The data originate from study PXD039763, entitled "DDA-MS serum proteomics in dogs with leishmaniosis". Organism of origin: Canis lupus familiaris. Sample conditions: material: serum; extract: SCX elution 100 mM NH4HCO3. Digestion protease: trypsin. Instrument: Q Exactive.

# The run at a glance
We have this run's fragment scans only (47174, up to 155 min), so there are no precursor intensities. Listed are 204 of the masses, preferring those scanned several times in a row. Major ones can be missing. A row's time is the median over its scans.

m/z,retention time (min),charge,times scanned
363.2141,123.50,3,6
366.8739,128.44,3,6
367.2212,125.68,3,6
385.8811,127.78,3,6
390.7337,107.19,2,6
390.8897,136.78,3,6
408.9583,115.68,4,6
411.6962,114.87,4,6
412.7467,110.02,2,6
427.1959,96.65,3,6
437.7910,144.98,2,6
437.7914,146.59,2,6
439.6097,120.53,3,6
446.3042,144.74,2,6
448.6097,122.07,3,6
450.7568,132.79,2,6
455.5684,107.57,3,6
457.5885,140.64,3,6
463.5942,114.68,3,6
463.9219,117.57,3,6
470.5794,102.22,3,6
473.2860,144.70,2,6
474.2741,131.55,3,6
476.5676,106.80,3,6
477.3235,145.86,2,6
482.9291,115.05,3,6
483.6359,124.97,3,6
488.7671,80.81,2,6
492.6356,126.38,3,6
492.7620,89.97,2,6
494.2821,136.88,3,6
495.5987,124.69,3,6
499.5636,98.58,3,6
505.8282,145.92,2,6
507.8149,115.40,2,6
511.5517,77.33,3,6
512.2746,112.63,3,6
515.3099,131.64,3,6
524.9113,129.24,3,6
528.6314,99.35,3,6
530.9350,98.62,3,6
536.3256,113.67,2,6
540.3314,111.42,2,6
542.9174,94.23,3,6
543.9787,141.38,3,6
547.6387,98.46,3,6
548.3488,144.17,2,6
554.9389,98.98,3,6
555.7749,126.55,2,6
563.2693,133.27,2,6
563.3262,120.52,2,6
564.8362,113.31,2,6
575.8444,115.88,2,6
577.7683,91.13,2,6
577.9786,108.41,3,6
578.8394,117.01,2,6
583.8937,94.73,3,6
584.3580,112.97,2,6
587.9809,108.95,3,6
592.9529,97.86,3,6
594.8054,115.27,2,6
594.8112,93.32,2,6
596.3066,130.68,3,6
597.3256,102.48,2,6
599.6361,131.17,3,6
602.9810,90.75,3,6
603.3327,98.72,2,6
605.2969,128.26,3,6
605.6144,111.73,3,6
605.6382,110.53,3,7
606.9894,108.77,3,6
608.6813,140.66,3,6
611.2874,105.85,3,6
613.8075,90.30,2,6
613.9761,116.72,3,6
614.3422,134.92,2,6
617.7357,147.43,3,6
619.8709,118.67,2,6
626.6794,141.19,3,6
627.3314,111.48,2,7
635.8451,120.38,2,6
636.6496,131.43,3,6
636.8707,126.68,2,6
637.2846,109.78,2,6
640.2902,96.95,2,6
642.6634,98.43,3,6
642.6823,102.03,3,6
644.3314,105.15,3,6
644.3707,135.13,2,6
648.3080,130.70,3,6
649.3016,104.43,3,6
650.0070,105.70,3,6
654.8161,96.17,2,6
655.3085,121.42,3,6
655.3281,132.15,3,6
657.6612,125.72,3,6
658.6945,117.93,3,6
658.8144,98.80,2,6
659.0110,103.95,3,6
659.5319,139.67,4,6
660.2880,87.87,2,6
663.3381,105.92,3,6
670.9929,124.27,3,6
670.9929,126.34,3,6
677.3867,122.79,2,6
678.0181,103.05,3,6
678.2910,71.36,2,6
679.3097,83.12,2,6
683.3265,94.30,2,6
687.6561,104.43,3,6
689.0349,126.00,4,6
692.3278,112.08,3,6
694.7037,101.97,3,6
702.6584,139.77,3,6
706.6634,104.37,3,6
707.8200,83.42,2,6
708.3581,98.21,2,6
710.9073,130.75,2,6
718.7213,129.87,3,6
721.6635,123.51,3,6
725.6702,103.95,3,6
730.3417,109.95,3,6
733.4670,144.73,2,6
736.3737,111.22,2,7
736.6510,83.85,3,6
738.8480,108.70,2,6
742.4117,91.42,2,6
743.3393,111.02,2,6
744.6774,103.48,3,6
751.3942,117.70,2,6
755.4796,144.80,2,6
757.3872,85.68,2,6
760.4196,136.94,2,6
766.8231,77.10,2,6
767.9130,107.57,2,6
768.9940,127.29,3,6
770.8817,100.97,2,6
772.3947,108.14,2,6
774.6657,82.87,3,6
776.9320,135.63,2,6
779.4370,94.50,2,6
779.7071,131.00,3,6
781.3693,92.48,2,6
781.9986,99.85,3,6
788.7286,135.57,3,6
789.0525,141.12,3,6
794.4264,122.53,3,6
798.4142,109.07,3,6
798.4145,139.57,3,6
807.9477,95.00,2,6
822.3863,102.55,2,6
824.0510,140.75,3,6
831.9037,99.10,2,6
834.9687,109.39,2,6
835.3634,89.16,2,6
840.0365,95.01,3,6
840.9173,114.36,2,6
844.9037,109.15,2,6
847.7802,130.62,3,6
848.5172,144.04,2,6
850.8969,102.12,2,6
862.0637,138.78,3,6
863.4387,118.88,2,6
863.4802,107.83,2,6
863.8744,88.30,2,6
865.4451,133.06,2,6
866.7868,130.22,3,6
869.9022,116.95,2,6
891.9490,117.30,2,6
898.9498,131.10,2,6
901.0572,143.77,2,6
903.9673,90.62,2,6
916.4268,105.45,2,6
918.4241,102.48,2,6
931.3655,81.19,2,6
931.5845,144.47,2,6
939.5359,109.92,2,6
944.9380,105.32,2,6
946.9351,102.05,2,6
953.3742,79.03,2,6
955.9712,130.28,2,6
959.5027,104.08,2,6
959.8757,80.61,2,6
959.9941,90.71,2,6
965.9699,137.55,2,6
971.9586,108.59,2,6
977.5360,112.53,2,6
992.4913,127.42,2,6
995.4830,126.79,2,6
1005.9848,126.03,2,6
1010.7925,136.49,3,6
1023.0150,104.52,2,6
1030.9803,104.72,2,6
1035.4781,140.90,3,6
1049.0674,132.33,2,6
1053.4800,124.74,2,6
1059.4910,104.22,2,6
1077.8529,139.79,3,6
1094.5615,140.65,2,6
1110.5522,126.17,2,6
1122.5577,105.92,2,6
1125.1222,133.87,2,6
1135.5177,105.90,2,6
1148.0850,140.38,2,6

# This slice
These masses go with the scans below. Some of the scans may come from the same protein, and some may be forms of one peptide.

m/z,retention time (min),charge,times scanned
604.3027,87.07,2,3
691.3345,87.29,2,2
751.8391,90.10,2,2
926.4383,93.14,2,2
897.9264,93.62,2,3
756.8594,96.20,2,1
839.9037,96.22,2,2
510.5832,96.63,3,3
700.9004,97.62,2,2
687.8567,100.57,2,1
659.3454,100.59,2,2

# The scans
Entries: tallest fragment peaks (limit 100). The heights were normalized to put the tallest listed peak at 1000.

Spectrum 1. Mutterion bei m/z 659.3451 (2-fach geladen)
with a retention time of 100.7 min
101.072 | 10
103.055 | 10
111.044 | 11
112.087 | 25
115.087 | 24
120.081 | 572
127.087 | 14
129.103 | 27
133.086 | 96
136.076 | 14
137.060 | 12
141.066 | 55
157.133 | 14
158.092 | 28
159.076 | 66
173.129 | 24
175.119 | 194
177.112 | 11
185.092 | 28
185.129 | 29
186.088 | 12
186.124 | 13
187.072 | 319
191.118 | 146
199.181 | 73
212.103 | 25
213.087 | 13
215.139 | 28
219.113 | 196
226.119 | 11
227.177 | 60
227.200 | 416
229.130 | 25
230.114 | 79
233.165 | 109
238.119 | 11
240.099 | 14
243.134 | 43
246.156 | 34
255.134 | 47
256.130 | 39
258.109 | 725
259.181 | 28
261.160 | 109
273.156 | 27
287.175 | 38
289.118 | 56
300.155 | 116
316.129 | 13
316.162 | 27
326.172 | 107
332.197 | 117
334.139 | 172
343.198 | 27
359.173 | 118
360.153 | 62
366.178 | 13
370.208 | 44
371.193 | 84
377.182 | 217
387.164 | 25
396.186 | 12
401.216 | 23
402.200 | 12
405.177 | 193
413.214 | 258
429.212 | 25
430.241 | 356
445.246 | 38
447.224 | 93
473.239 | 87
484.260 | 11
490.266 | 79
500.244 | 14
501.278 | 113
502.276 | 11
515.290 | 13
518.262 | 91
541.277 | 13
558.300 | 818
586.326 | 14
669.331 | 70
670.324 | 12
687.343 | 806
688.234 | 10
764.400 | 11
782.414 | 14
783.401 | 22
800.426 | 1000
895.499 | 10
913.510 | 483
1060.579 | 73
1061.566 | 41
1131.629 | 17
First choice: ADAFLLEGAPSAR
P(correct): 99%
From: Complement C5 (C5, A0A8I3NVC1)
Peak assignments:
immonium R-NH3 112.087
immonium F 120.081
y(1)-NH3+ 158.092
a(2)+ 159.076
y(1)+ 175.119
int(PS) 185.092
b(2)+ 187.072
int(AF-CO) 191.118
int(LL-CO) 199.181
int(LE-CO) 215.139
int(AF) 219.113
int(GAP) 226.119
int(LL) 227.177
y(2)-NH3+ 229.130
a(3)+ 230.114
int(FL-CO) 233.165
int(APS-H2O) 238.119
b(3)-H2O+ 240.099
int(LE) 243.134
y(2)+ 246.156
int(APS) 256.130
b(3)+ 258.109
int(FL) 261.160
int(LEG) 300.155
y(3)-NH3+ 316.162
int(AFL) 332.197
int(DAF) 334.139
int(LEGA) 371.193
a(4)+ 377.182
b(4)-H2O+ 387.164
b(4)+ 405.177
y(4)-NH3+ 413.214
y(4)+ 430.241
int(DAFL) 447.224
a(5)+ 490.266
y(5)+ 501.278
b(5)+ 518.262
y(6)-NH3+ 541.277
y(6)+ 558.300
y(7)-H2O+ 669.331
y(7)+ 687.343
y(8)-H2O+ 782.414
y(8)-NH3+ 783.401
y(8)+ 800.426
y(9)-H2O+ 895.499
y(9)+ 913.510
y(10)+ 1060.579

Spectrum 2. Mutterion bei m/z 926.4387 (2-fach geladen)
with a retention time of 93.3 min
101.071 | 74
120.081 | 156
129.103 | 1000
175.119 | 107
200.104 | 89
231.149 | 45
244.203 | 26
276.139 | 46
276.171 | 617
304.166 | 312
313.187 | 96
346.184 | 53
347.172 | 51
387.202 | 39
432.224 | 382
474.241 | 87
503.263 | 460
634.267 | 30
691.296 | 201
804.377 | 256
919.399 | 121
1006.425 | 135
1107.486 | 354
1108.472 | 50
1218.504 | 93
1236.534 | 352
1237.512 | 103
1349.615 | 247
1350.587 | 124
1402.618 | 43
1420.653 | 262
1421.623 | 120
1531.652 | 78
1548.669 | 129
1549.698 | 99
First choice: [Carbamidomethyl]-VFQALETSDLGC[Carbamidomethyl]GAGGGR
P(correct): 70%
From: Complement C5 (C5, A0A8I3NVC1), if the peptide is right
Peak assignments:
immonium Q 101.071
immonium F 120.081
a(1)+ 129.103
y(1)+ 175.119
int(QA) 200.104
a(2)+ 276.171
b(2)+ 304.166
int(QAL) 313.187
y(4)+ 346.184
int(FQA) 347.172
b(3)+ 432.224
y(6)+ 474.241
b(4)+ 503.263
y(7)+ 634.267
y(8)+ 691.296
y(9)+ 804.377
y(10)+ 919.399
y(11)+ 1006.425
y(12)+ 1107.486
y(13)-H2O+ 1218.504
y(13)+ 1236.534
y(14)+ 1349.615
y(15)+ 1420.653

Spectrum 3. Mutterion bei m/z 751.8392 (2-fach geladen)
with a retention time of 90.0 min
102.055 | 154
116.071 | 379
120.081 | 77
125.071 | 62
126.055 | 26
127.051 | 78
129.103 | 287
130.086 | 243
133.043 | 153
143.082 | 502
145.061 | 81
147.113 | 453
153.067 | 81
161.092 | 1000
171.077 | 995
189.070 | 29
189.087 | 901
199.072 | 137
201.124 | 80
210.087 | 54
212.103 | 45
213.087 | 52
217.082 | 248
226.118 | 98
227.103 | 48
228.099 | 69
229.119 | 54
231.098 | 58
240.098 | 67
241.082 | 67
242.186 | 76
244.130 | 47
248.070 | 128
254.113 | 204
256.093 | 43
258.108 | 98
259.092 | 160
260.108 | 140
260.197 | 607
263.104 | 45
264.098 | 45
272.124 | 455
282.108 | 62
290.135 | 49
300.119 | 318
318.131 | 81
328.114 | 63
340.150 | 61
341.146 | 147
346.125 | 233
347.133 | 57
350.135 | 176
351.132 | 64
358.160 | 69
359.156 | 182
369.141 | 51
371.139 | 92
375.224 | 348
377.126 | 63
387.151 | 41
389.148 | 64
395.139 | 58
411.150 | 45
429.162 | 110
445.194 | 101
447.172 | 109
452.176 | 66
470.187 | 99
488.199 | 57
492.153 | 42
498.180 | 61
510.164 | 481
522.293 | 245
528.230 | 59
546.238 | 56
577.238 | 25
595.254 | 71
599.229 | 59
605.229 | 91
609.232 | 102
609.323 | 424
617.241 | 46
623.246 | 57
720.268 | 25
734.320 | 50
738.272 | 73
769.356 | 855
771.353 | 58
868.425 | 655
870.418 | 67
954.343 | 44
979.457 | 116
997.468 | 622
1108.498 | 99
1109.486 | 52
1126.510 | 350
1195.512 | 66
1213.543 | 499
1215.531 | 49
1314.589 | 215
First choice: TSTSEEVC[Carbamidomethyl]SFDLK
P(correct): 99%
From: Complement C5 (C5, A0A8I3NVC1)
Peak assignments:
immonium E 102.055
immonium F 120.081
y(1)-H2O+ 129.103
y(1)-NH3+ 130.086
immonium C(cam) 133.043
y(1)+ 147.113
a(2)+ 161.092
b(2)-H2O+ 171.077
b(2)+ 189.087
int(SE-H2O) 199.072
int(EV-CO) 201.124
int(SE) 217.082
int(EV) 229.119
int(EE-CO) 231.098
int(EE-H2O) 241.082
y(2)-H2O+ 242.186
int(C[Carbamidomethyl]S) 248.070
int(EE) 259.092
int(VC[Carbamidomethyl]) 260.108
y(2)+ 260.197
int(FD) 263.104
b(3)-H2O+ 272.124
b(3)+ 290.135
int(TSE-H2O) 300.119
int(TSE) 318.131
int(SEE-H2O) 328.114
int(EEV-H2O) 340.150
int(SEE) 346.125
int(SFD) 350.135
int(EEV) 358.160
b(4)-H2O+ 359.156
int(EVC[Carbamidomethyl]-H2O) 371.139
y(3)+ 375.224
int(C[Carbamidomethyl]SF-H2O) 377.126
int(EVC[Carbamidomethyl]) 389.148
int(C[Carbamidomethyl]SF) 395.139
int(SEEV) 445.194
int(TSEE) 447.172
b(5)-H2O+ 488.199
int(C[Carbamidomethyl]SFD) 510.164
y(4)+ 522.293
y(5)+ 609.323
b(6)-H2O+ 617.241
b(7)+ 734.320
y(6)+ 769.356
y(7)+ 868.425
y(8)-H2O+ 979.457
y(8)+ 997.468
y(9)-H2O+ 1108.498
y(9)-NH3+ 1109.486
y(9)+ 1126.510
y(10)+ 1213.543
y(11)+ 1314.589

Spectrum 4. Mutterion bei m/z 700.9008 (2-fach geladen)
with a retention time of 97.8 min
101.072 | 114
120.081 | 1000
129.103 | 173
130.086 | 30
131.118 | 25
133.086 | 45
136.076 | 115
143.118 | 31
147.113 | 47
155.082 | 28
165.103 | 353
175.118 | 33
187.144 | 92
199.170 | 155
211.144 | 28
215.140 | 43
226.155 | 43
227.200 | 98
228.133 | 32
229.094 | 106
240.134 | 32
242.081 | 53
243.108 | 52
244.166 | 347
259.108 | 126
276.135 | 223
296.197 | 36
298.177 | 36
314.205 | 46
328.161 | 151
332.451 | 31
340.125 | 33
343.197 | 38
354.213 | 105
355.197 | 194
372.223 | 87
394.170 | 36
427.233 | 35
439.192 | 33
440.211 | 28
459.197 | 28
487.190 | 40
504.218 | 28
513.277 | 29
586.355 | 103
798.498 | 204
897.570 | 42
First choice: FQNNVVLTIQPK
P(correct): 99%
From: Complement C5 (C5, A0A8I3NVC1)
Peak assignments:
immonium Q 101.072
immonium F 120.081
y(1)-H2O+ 129.103
y(1)-NH3+ 130.086
y(1)+ 147.113
int(LT-CO) 187.144
int(LT) 215.140
y(2)-H2O+ 226.155
int(NN) 229.094
int(QN) 243.108
y(2)+ 244.166
b(2)-NH3+ 259.108
b(2)+ 276.135
int(VLT-H2O) 296.197
int(VLT) 314.205
int(NNV) 328.161
int(TIQ) 343.197
y(3)-H2O+ 354.213
y(3)-NH3+ 355.197
y(3)+ 372.223
b(4)-NH3+ 487.190
b(4)+ 504.218
y(5)+ 586.355
y(7)+ 798.498
y(8)+ 897.570

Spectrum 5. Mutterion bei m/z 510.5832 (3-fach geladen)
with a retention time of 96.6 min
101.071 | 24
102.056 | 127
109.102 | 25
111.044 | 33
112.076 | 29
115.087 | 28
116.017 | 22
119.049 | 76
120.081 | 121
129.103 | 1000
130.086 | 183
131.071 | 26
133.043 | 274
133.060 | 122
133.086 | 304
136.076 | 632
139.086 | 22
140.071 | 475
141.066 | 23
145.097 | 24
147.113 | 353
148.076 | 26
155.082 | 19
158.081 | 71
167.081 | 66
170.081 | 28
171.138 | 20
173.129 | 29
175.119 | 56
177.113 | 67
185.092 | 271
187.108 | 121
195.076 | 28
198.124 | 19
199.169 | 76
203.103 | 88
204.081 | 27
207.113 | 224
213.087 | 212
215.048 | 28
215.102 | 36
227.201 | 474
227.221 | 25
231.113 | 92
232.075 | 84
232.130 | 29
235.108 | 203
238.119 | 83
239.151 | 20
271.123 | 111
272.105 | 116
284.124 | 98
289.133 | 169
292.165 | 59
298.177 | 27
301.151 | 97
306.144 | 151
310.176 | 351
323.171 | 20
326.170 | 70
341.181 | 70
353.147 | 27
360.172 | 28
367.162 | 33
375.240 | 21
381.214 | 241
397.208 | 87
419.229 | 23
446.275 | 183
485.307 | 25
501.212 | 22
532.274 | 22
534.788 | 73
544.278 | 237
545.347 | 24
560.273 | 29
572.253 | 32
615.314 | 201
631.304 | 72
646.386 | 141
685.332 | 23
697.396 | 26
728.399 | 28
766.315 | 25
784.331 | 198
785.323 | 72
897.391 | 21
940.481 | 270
First choice: ETAC[Carbamidomethyl]KPDIAYAYK
P(correct): 99%
From: Complement C5 (C5, A0A8I3NVC1)
Peak assignments:
a(1)+ 102.056
y(1)-H2O+ 129.103
y(1)-NH3+ 130.086
immonium C(cam) 133.043
immonium Y 136.076
y(1)+ 147.113
a(2)+ 203.103
b(2)-H2O+ 213.087
b(3)-H2O+ 284.124
y(2)-H2O+ 292.165
int(AYA) 306.144
y(2)+ 310.176
int(PDI) 326.170
int(KPD) 341.181
int(AC[Carbamidomethyl]K) 360.172
y(3)+ 381.214
int(PDIA) 397.208
int(IAYA) 419.229
int(C[Carbamidomethyl]KPD) 501.212
y(9)++ 534.788
y(4)+ 544.278
int(PDIAY) 560.273
b(5)-H2O+ 572.253
y(5)+ 615.314
y(6)+ 728.399
b(7)-H2O+ 784.331
y(8)+ 940.481

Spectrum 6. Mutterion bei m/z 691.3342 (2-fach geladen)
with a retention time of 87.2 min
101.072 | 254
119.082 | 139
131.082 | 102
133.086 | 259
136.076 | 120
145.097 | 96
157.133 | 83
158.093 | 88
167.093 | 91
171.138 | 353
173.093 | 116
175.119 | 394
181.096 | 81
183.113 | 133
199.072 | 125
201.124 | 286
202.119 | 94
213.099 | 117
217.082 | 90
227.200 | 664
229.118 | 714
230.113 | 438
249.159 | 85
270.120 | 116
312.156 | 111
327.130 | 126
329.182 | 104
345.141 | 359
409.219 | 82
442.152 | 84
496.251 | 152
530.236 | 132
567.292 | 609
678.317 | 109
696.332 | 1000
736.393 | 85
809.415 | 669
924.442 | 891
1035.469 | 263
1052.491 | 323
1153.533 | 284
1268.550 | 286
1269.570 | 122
First choice: IDTQDIEASSFR
P(correct): 99%
From: Complement C5 (C5, A0A8I3NVC1)
Peak assignments:
immonium Q 101.072
y(1)-NH3+ 158.093
y(1)+ 175.119
int(DT-H2O) 199.072
a(2)+ 201.124
int(TQ-CO) 202.119
int(DT) 217.082
b(2)+ 229.118
int(TQ) 230.113
b(3)-H2O+ 312.156
int(DTQ-H2O) 327.130
int(DTQ) 345.141
y(3)+ 409.219
y(4)+ 496.251
y(5)+ 567.292
y(6)-H2O+ 678.317
y(6)+ 696.332
y(7)+ 809.415
y(8)+ 924.442
y(9)-NH3+ 1035.469
y(9)+ 1052.491

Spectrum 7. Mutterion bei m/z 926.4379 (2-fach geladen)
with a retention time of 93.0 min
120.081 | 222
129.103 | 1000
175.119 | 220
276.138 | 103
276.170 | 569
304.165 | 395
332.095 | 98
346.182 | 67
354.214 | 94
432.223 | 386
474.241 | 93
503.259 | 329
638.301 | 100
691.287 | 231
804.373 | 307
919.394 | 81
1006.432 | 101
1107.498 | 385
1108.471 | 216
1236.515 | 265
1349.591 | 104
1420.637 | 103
First choice: [Carbamidomethyl]-VFQALETSDLGC[Carbamidomethyl]GAGGGR
P(correct): 70%
From: Complement C5 (C5, A0A8I3NVC1), if the peptide is right
Peak assignments:
immonium F 120.081
a(1)+ 129.103
y(1)+ 175.119
a(2)+ 276.170
b(2)+ 304.165
y(4)+ 346.182
b(3)+ 432.223
y(6)+ 474.241
b(4)+ 503.259
y(8)+ 691.287
y(9)+ 804.373
y(10)+ 919.394
y(11)+ 1006.432
y(12)+ 1107.498
y(13)+ 1236.515
y(14)+ 1349.591
y(15)+ 1420.637

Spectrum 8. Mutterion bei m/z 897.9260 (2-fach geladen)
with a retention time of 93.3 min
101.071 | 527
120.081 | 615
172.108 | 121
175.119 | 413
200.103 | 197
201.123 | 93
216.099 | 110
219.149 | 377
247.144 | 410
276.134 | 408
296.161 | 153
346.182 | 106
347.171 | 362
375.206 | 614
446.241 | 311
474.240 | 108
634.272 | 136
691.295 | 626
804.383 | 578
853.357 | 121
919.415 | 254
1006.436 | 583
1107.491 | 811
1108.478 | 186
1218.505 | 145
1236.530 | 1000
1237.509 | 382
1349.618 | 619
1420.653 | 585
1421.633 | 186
First choice: VFQALETSDLGC[Carbamidomethyl]GAGGGR
P(correct): 99%
From: Complement C5 (C5, A0A8I3NVC1)
Peak assignments:
immonium Q 101.071
immonium F 120.081
int(QA-CO) 172.108
y(1)+ 175.119
int(QA) 200.103
a(2)+ 219.149
b(2)+ 247.144
int(FQ) 276.134
y(4)+ 346.182
int(FQA) 347.171
b(3)+ 375.206
b(4)+ 446.241
y(6)+ 474.240
y(7)+ 634.272
y(8)+ 691.295
y(9)+ 804.383
y(10)+ 919.415
y(11)+ 1006.436
y(12)+ 1107.491
y(13)-H2O+ 1218.505
y(13)+ 1236.530
y(14)+ 1349.618
y(15)+ 1420.653

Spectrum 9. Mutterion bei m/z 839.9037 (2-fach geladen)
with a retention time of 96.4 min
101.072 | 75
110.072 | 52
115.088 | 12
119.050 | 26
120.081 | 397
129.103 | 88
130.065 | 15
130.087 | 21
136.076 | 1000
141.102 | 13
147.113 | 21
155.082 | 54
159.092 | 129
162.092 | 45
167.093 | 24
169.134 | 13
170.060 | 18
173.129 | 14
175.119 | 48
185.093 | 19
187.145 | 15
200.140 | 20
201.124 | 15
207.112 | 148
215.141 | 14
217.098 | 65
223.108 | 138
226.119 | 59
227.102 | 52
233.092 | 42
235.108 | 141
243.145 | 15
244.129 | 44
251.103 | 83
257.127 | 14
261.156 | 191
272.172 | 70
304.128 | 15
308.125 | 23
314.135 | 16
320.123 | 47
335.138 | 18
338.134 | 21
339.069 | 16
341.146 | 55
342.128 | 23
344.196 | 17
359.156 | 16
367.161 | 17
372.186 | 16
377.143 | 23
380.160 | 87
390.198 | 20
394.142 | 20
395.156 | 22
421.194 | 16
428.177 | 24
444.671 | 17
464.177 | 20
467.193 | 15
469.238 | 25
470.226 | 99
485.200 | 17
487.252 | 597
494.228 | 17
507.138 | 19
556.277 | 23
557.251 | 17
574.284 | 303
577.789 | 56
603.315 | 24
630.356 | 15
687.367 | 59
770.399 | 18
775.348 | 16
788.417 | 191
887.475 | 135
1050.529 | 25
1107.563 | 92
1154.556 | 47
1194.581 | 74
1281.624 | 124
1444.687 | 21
First choice: FSYSSGYVTLSPENK
P(correct): 99%
From: Complement C5 (C5, A0A8I3NVC1)
Peak assignments:
immonium F 120.081
y(1)-H2O+ 129.103
y(1)-NH3+ 130.087
immonium Y 136.076
y(1)+ 147.113
int(VT-CO) 173.129
int(SP) 185.093
int(VT) 201.124
a(2)+ 207.112
b(2)-H2O+ 217.098
int(SY-CO) 223.108
int(PE) 227.102
int(SY-H2O) 233.092
b(2)+ 235.108
y(2)-H2O+ 243.145
y(2)-NH3+ 244.129
int(SY) 251.103
y(2)+ 261.156
int(SGY) 308.125
int(SPE) 314.135
int(SYS-H2O) 320.123
int(SYS) 338.134
int(PEN) 341.146
y(3)-H2O+ 372.186
b(3)-H2O+ 380.160
y(3)+ 390.198
int(YSSG) 395.156
int(SPEN) 428.177
b(4)-H2O+ 467.193
y(4)-H2O+ 469.238
y(4)-NH3+ 470.226
b(4)+ 485.200
y(4)+ 487.252
y(5)-H2O+ 556.277
y(5)-NH3+ 557.251
y(5)+ 574.284
y(6)+ 687.367
y(7)-H2O+ 770.399
y(7)+ 788.417
y(8)+ 887.475
y(9)+ 1050.529
y(10)+ 1107.563
y(11)+ 1194.581
y(12)+ 1281.624
y(13)+ 1444.687

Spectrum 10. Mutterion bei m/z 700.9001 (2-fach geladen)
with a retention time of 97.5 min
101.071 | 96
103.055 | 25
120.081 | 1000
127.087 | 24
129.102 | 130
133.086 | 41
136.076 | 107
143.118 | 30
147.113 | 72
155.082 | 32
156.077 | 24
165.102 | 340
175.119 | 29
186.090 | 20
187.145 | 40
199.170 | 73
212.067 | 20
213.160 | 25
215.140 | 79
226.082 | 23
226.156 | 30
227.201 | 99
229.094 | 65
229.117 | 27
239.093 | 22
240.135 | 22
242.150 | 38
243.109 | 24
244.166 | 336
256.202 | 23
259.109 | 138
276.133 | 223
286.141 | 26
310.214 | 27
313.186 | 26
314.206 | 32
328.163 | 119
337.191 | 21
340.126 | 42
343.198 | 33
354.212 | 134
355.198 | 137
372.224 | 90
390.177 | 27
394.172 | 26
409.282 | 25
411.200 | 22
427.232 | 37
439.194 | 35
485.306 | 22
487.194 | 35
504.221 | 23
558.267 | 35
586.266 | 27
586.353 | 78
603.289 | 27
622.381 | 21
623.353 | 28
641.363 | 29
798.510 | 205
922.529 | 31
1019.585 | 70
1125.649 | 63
Same precursor as scan 4 and at about the same time. Shared peaks include that scan's b(2)+, b(4)+, y(1)+, y(2)+, y(3)+, y(5)+ and y(7)+.
First choice: FQNNVVLTIQPK
P(correct): 99%
From: Complement C5 (C5, A0A8I3NVC1)
Peak assignments:
immonium Q 101.071
immonium F 120.081
y(1)-H2O+ 129.102
y(1)+ 147.113
int(LT-CO) 187.145
int(VL) 213.160
int(LT) 215.140
y(2)-H2O+ 226.156
int(NN) 229.094
int(IQ) 242.150
int(QN) 243.109
y(2)+ 244.166
b(2)-NH3+ 259.109
b(2)+ 276.133
int(NVV) 313.186
int(VLT) 314.206
int(NNV) 328.163
int(TIQ) 343.198
y(3)-H2O+ 354.212
y(3)-NH3+ 355.198
y(3)+ 372.224
b(3)+ 390.177
int(NNVV) 427.232
y(4)+ 485.306
b(4)-NH3+ 487.194
b(4)+ 504.221
b(5)-NH3+ 586.266
y(5)+ 586.353
b(5)+ 603.289
y(7)+ 798.510
y(10)+ 1125.649

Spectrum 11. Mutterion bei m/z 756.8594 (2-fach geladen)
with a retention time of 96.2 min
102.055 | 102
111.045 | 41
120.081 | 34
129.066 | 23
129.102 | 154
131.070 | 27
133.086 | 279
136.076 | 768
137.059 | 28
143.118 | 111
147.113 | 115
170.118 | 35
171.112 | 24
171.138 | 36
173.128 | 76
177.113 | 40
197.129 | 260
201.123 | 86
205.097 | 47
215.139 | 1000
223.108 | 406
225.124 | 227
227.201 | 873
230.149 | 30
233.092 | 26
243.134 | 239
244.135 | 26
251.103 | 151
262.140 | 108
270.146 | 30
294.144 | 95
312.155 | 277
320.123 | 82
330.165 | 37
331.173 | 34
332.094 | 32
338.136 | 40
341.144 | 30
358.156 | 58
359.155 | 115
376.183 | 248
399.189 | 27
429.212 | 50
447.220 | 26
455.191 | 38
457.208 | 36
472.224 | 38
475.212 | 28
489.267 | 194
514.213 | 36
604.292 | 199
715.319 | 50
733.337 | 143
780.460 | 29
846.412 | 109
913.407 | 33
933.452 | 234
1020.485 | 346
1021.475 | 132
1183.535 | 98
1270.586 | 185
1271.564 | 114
First choice: ELSYSSLEDLNDK
P(correct): 99%
From: Complement C5 (C5, A0A8I3NVC1)
Peak assignments:
a(1)+ 102.055
y(1)-H2O+ 129.102
immonium Y 136.076
y(1)+ 147.113
int(LS-CO) 173.128
int(LS) 201.123
a(2)+ 215.139
int(SY-CO) 223.108
b(2)-H2O+ 225.124
int(SY-H2O) 233.092
b(2)+ 243.134
int(SY) 251.103
y(2)+ 262.140
b(3)-H2O+ 312.155
int(SYS-H2O) 320.123
b(3)+ 330.165
int(SYS) 338.136
y(3)-NH3+ 359.155
y(3)+ 376.183
y(4)+ 489.267
y(5)+ 604.292
y(6)-H2O+ 715.319
y(6)+ 733.337
y(7)+ 846.412
y(8)+ 933.452
y(9)+ 1020.485
y(11)+ 1270.586

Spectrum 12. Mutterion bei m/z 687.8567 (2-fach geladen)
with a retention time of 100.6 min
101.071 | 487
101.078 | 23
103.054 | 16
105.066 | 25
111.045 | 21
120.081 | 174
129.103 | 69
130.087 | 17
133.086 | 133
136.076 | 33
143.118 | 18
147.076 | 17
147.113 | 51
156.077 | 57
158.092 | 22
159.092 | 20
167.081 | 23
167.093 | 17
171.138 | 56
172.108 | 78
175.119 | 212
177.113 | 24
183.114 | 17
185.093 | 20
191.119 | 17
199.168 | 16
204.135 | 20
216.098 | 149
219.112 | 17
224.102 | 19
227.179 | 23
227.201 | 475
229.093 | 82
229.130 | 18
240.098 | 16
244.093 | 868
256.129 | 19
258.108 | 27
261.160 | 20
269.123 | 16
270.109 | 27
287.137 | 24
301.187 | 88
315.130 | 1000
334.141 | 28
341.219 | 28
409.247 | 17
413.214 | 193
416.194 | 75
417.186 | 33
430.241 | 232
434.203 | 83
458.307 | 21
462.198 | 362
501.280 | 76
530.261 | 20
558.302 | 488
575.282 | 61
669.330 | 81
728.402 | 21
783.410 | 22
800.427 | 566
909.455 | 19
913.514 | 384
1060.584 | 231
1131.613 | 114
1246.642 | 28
Compared with scan 1, the neutral mass is about 57.02 Da heavier. The peaks in common include that scan's y(1)+, y(4)+, y(5)+, y(6)+, y(8)+, y(9)+ and y(10)+. Moved by the same mass: scan 1's b(2)+ to 244.093, b(3)+ to 315.130, b(4)+ to 462.198, b(5)+ to 575.282.
First choice: [Carbamidomethyl]-ADAFLLEGAPSAR
P(correct): 90%
From: Complement C5 (C5, A0A8I3NVC1)
Peak assignments:
a(1)+ 101.071
immonium F 120.081
y(1)-NH3+ 158.092
int(PS-H2O) 167.081
y(1)+ 175.119
int(PS) 185.093
int(AF-CO) 191.119
a(2)+ 216.098
int(AF) 219.112
y(2)-NH3+ 229.130
int(EGA-H2O) 240.098
b(2)+ 244.093
int(APS) 256.129
int(EGA) 258.108
int(FL) 261.160
a(3)+ 287.137
b(3)+ 315.130
int(DAF) 334.141
y(4)-NH3+ 413.214
y(4)+ 430.241
a(4)+ 434.203
b(4)+ 462.198
y(5)+ 501.280
y(6)+ 558.302
b(5)+ 575.282
y(7)-H2O+ 669.330
y(8)+ 800.427
y(9)+ 913.514
y(10)+ 1060.584
y(11)+ 1131.613
y(12)+ 1246.642

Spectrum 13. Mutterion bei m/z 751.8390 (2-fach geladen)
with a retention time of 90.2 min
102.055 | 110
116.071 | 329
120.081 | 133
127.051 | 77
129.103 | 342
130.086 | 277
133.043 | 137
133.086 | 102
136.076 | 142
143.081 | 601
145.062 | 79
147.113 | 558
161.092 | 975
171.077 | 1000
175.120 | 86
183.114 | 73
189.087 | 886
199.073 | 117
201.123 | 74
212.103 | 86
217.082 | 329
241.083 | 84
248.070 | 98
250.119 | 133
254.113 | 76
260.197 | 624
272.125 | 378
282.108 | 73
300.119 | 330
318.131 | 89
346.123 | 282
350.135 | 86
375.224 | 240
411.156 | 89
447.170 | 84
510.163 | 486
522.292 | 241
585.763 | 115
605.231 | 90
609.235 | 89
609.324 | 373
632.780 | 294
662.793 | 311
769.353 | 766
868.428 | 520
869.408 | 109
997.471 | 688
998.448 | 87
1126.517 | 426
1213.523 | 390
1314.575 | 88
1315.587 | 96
The same precursor as scan 3 and at about the same time. The peaks in common include scan 3's y(4)+, y(5)+, y(6)+, y(7)+, y(8)+, y(9)+, y(10)+ and y(11)+.
First choice: TSTSEEVC[Carbamidomethyl]SFDLK
P(correct): 99%
From: Complement C5 (C5, A0A8I3NVC1)
Peak assignments:
immonium E 102.055
immonium F 120.081
y(1)-H2O+ 129.103
y(1)-NH3+ 130.086
immonium C(cam) 133.043
y(1)+ 147.113
a(2)+ 161.092
b(2)-H2O+ 171.077
b(2)+ 189.087
int(SE-H2O) 199.073
int(SE) 217.082
int(C[Carbamidomethyl]S) 248.070
y(2)+ 260.197
b(3)-H2O+ 272.125
int(TSE-H2O) 300.119
int(TSE) 318.131
int(SEE) 346.123
int(SFD) 350.135
y(3)+ 375.224
int(TSEE) 447.170
int(C[Carbamidomethyl]SFD) 510.163
y(4)+ 522.292
y(5)+ 609.324
y(6)+ 769.353
y(7)+ 868.428
y(8)+ 997.471
y(9)+ 1126.517
y(10)+ 1213.523
y(11)+ 1314.575
y(11)+ M+1 1315.587

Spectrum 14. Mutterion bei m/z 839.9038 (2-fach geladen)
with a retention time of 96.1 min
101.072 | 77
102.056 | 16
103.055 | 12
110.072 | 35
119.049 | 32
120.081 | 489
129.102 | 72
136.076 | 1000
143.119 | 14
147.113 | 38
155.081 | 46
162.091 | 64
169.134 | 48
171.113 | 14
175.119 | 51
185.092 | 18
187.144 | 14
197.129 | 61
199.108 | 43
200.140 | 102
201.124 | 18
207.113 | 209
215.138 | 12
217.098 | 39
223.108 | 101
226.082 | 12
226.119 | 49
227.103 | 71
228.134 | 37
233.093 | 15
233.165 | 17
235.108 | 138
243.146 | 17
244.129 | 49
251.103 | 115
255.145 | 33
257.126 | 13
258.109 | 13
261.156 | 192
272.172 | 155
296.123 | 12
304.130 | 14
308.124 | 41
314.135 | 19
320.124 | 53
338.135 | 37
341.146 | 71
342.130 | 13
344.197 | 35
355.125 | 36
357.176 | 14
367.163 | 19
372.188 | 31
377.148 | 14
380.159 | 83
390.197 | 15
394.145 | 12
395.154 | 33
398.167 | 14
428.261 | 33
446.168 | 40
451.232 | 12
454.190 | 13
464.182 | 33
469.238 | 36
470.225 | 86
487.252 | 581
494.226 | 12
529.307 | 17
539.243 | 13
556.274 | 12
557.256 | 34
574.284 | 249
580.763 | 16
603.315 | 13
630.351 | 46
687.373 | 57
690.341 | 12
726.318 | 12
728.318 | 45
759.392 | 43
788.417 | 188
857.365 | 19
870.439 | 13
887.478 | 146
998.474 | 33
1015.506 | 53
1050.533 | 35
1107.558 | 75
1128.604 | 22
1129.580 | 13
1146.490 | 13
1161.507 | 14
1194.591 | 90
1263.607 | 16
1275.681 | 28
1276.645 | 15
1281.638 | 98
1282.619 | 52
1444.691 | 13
Same precursor as scan 9 and at about the same time. The peaks in common include scan 9's y(6)+, y(7)+, y(8)+, y(9)+, y(10)+, y(11)+, y(12)+ and y(13)+.
First choice: FSYSSGYVTLSPENK
P(correct): 99%
From: Complement C5 (C5, A0A8I3NVC1)
Peak assignments:
immonium E 102.056
immonium F 120.081
y(1)-H2O+ 129.102
immonium Y 136.076
y(1)+ 147.113
int(SP) 185.092
int(TL-CO) 187.144
int(TL-H2O) 197.129
int(PE-CO) 199.108
int(VT) 201.124
a(2)+ 207.113
int(TL) 215.138
b(2)-H2O+ 217.098
int(SY-CO) 223.108
int(PE) 227.103
int(SY-H2O) 233.093
b(2)+ 235.108
y(2)-H2O+ 243.146
y(2)-NH3+ 244.129
int(SY) 251.103
y(2)+ 261.156
int(SPE-H2O) 296.123
int(SGY) 308.124
int(SPE) 314.135
int(SYS-H2O) 320.124
int(SYS) 338.135
int(PEN) 341.146
y(3)-H2O+ 372.188
b(3)-H2O+ 380.159
y(3)+ 390.197
int(YSSG) 395.154
b(3)+ 398.167
y(4)-H2O+ 469.238
y(4)-NH3+ 470.225
y(4)+ 487.252
y(5)-H2O+ 556.274
y(5)-NH3+ 557.256
y(5)+ 574.284
y(6)+ 687.373
y(7)+ 788.417
y(8)+ 887.478
y(9)+ 1050.533
y(10)+ 1107.558
y(11)+ 1194.591
y(12)-H2O+ 1263.607
y(12)+ 1281.638
y(13)+ 1444.691

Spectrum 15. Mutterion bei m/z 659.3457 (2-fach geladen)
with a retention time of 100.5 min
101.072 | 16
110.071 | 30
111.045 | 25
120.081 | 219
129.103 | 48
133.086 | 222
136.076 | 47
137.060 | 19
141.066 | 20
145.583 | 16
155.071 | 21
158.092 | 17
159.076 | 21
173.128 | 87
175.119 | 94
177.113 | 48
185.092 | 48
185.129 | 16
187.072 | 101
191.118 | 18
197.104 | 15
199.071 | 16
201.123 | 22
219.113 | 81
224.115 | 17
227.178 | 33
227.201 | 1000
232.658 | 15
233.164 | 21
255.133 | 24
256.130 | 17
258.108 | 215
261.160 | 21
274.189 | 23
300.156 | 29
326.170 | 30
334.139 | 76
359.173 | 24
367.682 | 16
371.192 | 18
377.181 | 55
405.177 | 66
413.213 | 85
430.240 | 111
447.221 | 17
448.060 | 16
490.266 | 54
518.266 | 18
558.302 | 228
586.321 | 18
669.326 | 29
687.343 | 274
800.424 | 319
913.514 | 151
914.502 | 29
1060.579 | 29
The same precursor as scan 1 and at about the same time. Recurring here: that scan's b(5)+, y(1)+, y(4)+, y(6)+, y(7)+, y(8)+, y(9)+ and y(10)+.
First choice: ADAFLLEGAPSAR
P(correct): 99%
From: Complement C5 (C5, A0A8I3NVC1)
Peak assignments:
immonium F 120.081
y(1)-NH3+ 158.092
a(2)+ 159.076
y(1)+ 175.119
int(PS) 185.092
b(2)+ 187.072
int(AF-CO) 191.118
int(AF) 219.113
int(LL) 227.178
int(FL-CO) 233.164
int(APS) 256.130
b(3)+ 258.108
int(FL) 261.160
int(LEG) 300.156
int(DAF) 334.139
int(LEGA) 371.192
a(4)+ 377.181
b(4)+ 405.177
y(4)-NH3+ 413.213
y(4)+ 430.240
int(DAFL) 447.221
a(5)+ 490.266
b(5)+ 518.266
y(6)+ 558.302
y(7)-H2O+ 669.326
y(7)+ 687.343
y(8)+ 800.424
y(9)+ 913.514
y(10)+ 1060.579

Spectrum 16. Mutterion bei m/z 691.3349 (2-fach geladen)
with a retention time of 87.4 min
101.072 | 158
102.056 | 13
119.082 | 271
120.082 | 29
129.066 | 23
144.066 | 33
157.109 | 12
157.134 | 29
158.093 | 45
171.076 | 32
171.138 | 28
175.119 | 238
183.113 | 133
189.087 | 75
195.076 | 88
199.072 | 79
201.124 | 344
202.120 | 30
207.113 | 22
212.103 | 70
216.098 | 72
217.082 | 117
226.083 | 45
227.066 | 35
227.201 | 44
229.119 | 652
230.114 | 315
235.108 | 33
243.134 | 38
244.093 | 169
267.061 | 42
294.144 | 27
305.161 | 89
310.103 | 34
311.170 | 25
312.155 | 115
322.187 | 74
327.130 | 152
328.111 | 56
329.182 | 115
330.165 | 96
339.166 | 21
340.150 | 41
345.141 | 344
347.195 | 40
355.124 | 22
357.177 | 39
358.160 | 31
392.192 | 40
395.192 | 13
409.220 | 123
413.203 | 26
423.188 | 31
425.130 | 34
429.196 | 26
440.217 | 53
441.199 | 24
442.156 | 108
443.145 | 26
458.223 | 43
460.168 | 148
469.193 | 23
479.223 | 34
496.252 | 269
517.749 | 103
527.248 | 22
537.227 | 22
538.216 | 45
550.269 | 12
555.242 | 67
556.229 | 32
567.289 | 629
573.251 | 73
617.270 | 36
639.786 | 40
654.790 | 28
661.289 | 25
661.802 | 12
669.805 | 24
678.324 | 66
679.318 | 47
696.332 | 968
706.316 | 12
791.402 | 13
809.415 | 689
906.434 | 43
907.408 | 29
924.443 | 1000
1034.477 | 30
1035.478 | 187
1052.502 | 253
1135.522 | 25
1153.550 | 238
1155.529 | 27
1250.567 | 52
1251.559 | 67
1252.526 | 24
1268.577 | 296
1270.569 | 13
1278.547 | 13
The same precursor as scan 6 and at about the same time. Recurring here: that scan's y(1)+, y(3)+, y(4)+, y(5)+, y(6)+, y(7)+, y(8)+ and y(9)+.
First choice: IDTQDIEASSFR
P(correct): 99%
From: Complement C5 (C5, A0A8I3NVC1)
Peak assignments:
immonium Q 101.072
immonium E 102.056
immonium F 120.082
y(1)-H2O+ 157.109
y(1)-NH3+ 158.093
y(1)+ 175.119
int(DT-CO) 189.087
int(DT-H2O) 199.072
a(2)+ 201.124
int(TQ-CO) 202.120
int(SF-CO) 207.113
int(TQ-H2O) 212.103
int(QD-CO) 216.098
int(DT) 217.082
b(2)+ 229.119
int(TQ) 230.114
int(SF) 235.108
int(IE) 243.134
int(QD) 244.093
y(2)-NH3+ 305.161
b(3)-H2O+ 312.155
y(2)+ 322.187
int(DTQ-H2O) 327.130
b(3)+ 330.165
int(DIE-H2O) 340.150
int(DTQ) 345.141
int(QDI) 357.177
int(DIE) 358.160
y(3)-NH3+ 392.192
y(3)+ 409.220
int(DIEA) 429.196
b(4)-H2O+ 440.217
b(4)-NH3+ 441.199
b(4)+ 458.223
int(DTQD) 460.168
y(4)-NH3+ 479.223
y(4)+ 496.252
y(9)-H2O++ 517.749
b(5)-H2O+ 555.242
b(5)-NH3+ 556.229
y(5)+ 567.289
b(5)+ 573.251
y(6)-H2O+ 678.324
y(6)+ 696.332
y(7)-H2O+ 791.402
y(7)+ 809.415
y(8)-H2O+ 906.434
y(8)-NH3+ 907.408
y(8)+ 924.443
y(9)-NH3+ 1035.478
y(9)+ 1052.502
y(10)+ 1153.550
y(11)-H2O+ 1250.567
y(11)-NH3+ 1251.559
y(11)+ 1268.577

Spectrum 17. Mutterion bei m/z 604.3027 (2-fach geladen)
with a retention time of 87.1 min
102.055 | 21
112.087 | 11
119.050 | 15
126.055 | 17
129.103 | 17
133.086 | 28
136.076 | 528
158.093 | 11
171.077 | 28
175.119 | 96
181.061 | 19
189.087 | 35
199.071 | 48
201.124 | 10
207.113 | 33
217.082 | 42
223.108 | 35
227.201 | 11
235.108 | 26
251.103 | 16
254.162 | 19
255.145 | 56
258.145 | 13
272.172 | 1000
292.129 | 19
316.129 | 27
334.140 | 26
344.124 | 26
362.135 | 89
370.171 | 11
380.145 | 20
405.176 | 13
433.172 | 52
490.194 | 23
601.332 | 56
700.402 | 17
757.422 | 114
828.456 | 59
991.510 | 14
First choice: ESYAGVTLDPR
P(correct): 99%
From: Complement C5 (C5, A0A8I3NVC1)
Peak assignments:
a(1)+ 102.055
immonium R-NH3 112.087
immonium Y 136.076
y(1)-NH3+ 158.093
y(1)+ 175.119
a(2)+ 189.087
b(2)-H2O+ 199.071
int(VT) 201.124
int(YA-CO) 207.113
b(2)+ 217.082
int(SY-CO) 223.108
int(YA) 235.108
int(SY) 251.103
y(2)-H2O+ 254.162
y(2)-NH3+ 255.145
int(GVT) 258.145
y(2)+ 272.172
int(YAG) 292.129
b(3)-H2O+ 362.135
y(3)-NH3+ 370.171
b(3)+ 380.145
b(4)-H2O+ 433.172
b(5)-H2O+ 490.194
y(5)+ 601.332
y(6)+ 700.402
y(7)+ 757.422
y(8)+ 828.456

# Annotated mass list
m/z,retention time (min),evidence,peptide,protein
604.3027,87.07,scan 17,ESYAGVTLDPR,Complement C5 (A0A8I3NVC1)
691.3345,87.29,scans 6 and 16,IDTQDIEASSFR,Complement C5 (A0A8I3NVC1)
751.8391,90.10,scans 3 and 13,TSTSEEVC[Carbamidomethyl]SFDLK,Complement C5 (A0A8I3NVC1)
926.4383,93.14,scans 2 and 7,[Carbamidomethyl]-VFQALETSDLGC[Carbamidomethyl]GAGGGR (uncertain),"Complement C5 (A0A8I3NVC1), if the peptide is right"
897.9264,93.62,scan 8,VFQALETSDLGC[Carbamidomethyl]GAGGGR,Complement C5 (A0A8I3NVC1)
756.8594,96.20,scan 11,ELSYSSLEDLNDK,Complement C5 (A0A8I3NVC1)
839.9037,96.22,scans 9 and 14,FSYSSGYVTLSPENK,Complement C5 (A0A8I3NVC1)
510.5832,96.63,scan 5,ETAC[Carbamidomethyl]KPDIAYAYK,Complement C5 (A0A8I3NVC1)
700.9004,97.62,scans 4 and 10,FQNNVVLTIQPK,Complement C5 (A0A8I3NVC1)
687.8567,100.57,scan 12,[Carbamidomethyl]-ADAFLLEGAPSAR,Complement C5 (A0A8I3NVC1)
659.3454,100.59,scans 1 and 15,ADAFLLEGAPSAR,Complement C5 (A0A8I3NVC1)

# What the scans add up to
- Scans 1, 3, 4, 5, 6, 8, 9, 10, 11, 12, 13, 14, 15, 16 and 17: 9 peptides of Complement C5 (C5, A0A8I3NVC1). These scans cover residues 64-90, 309-321, 623-640, 937-947, 1171-1183, 1368-1392 and 1550-1562 of its 1680 residues. Scans 2 and 7 may belong here too.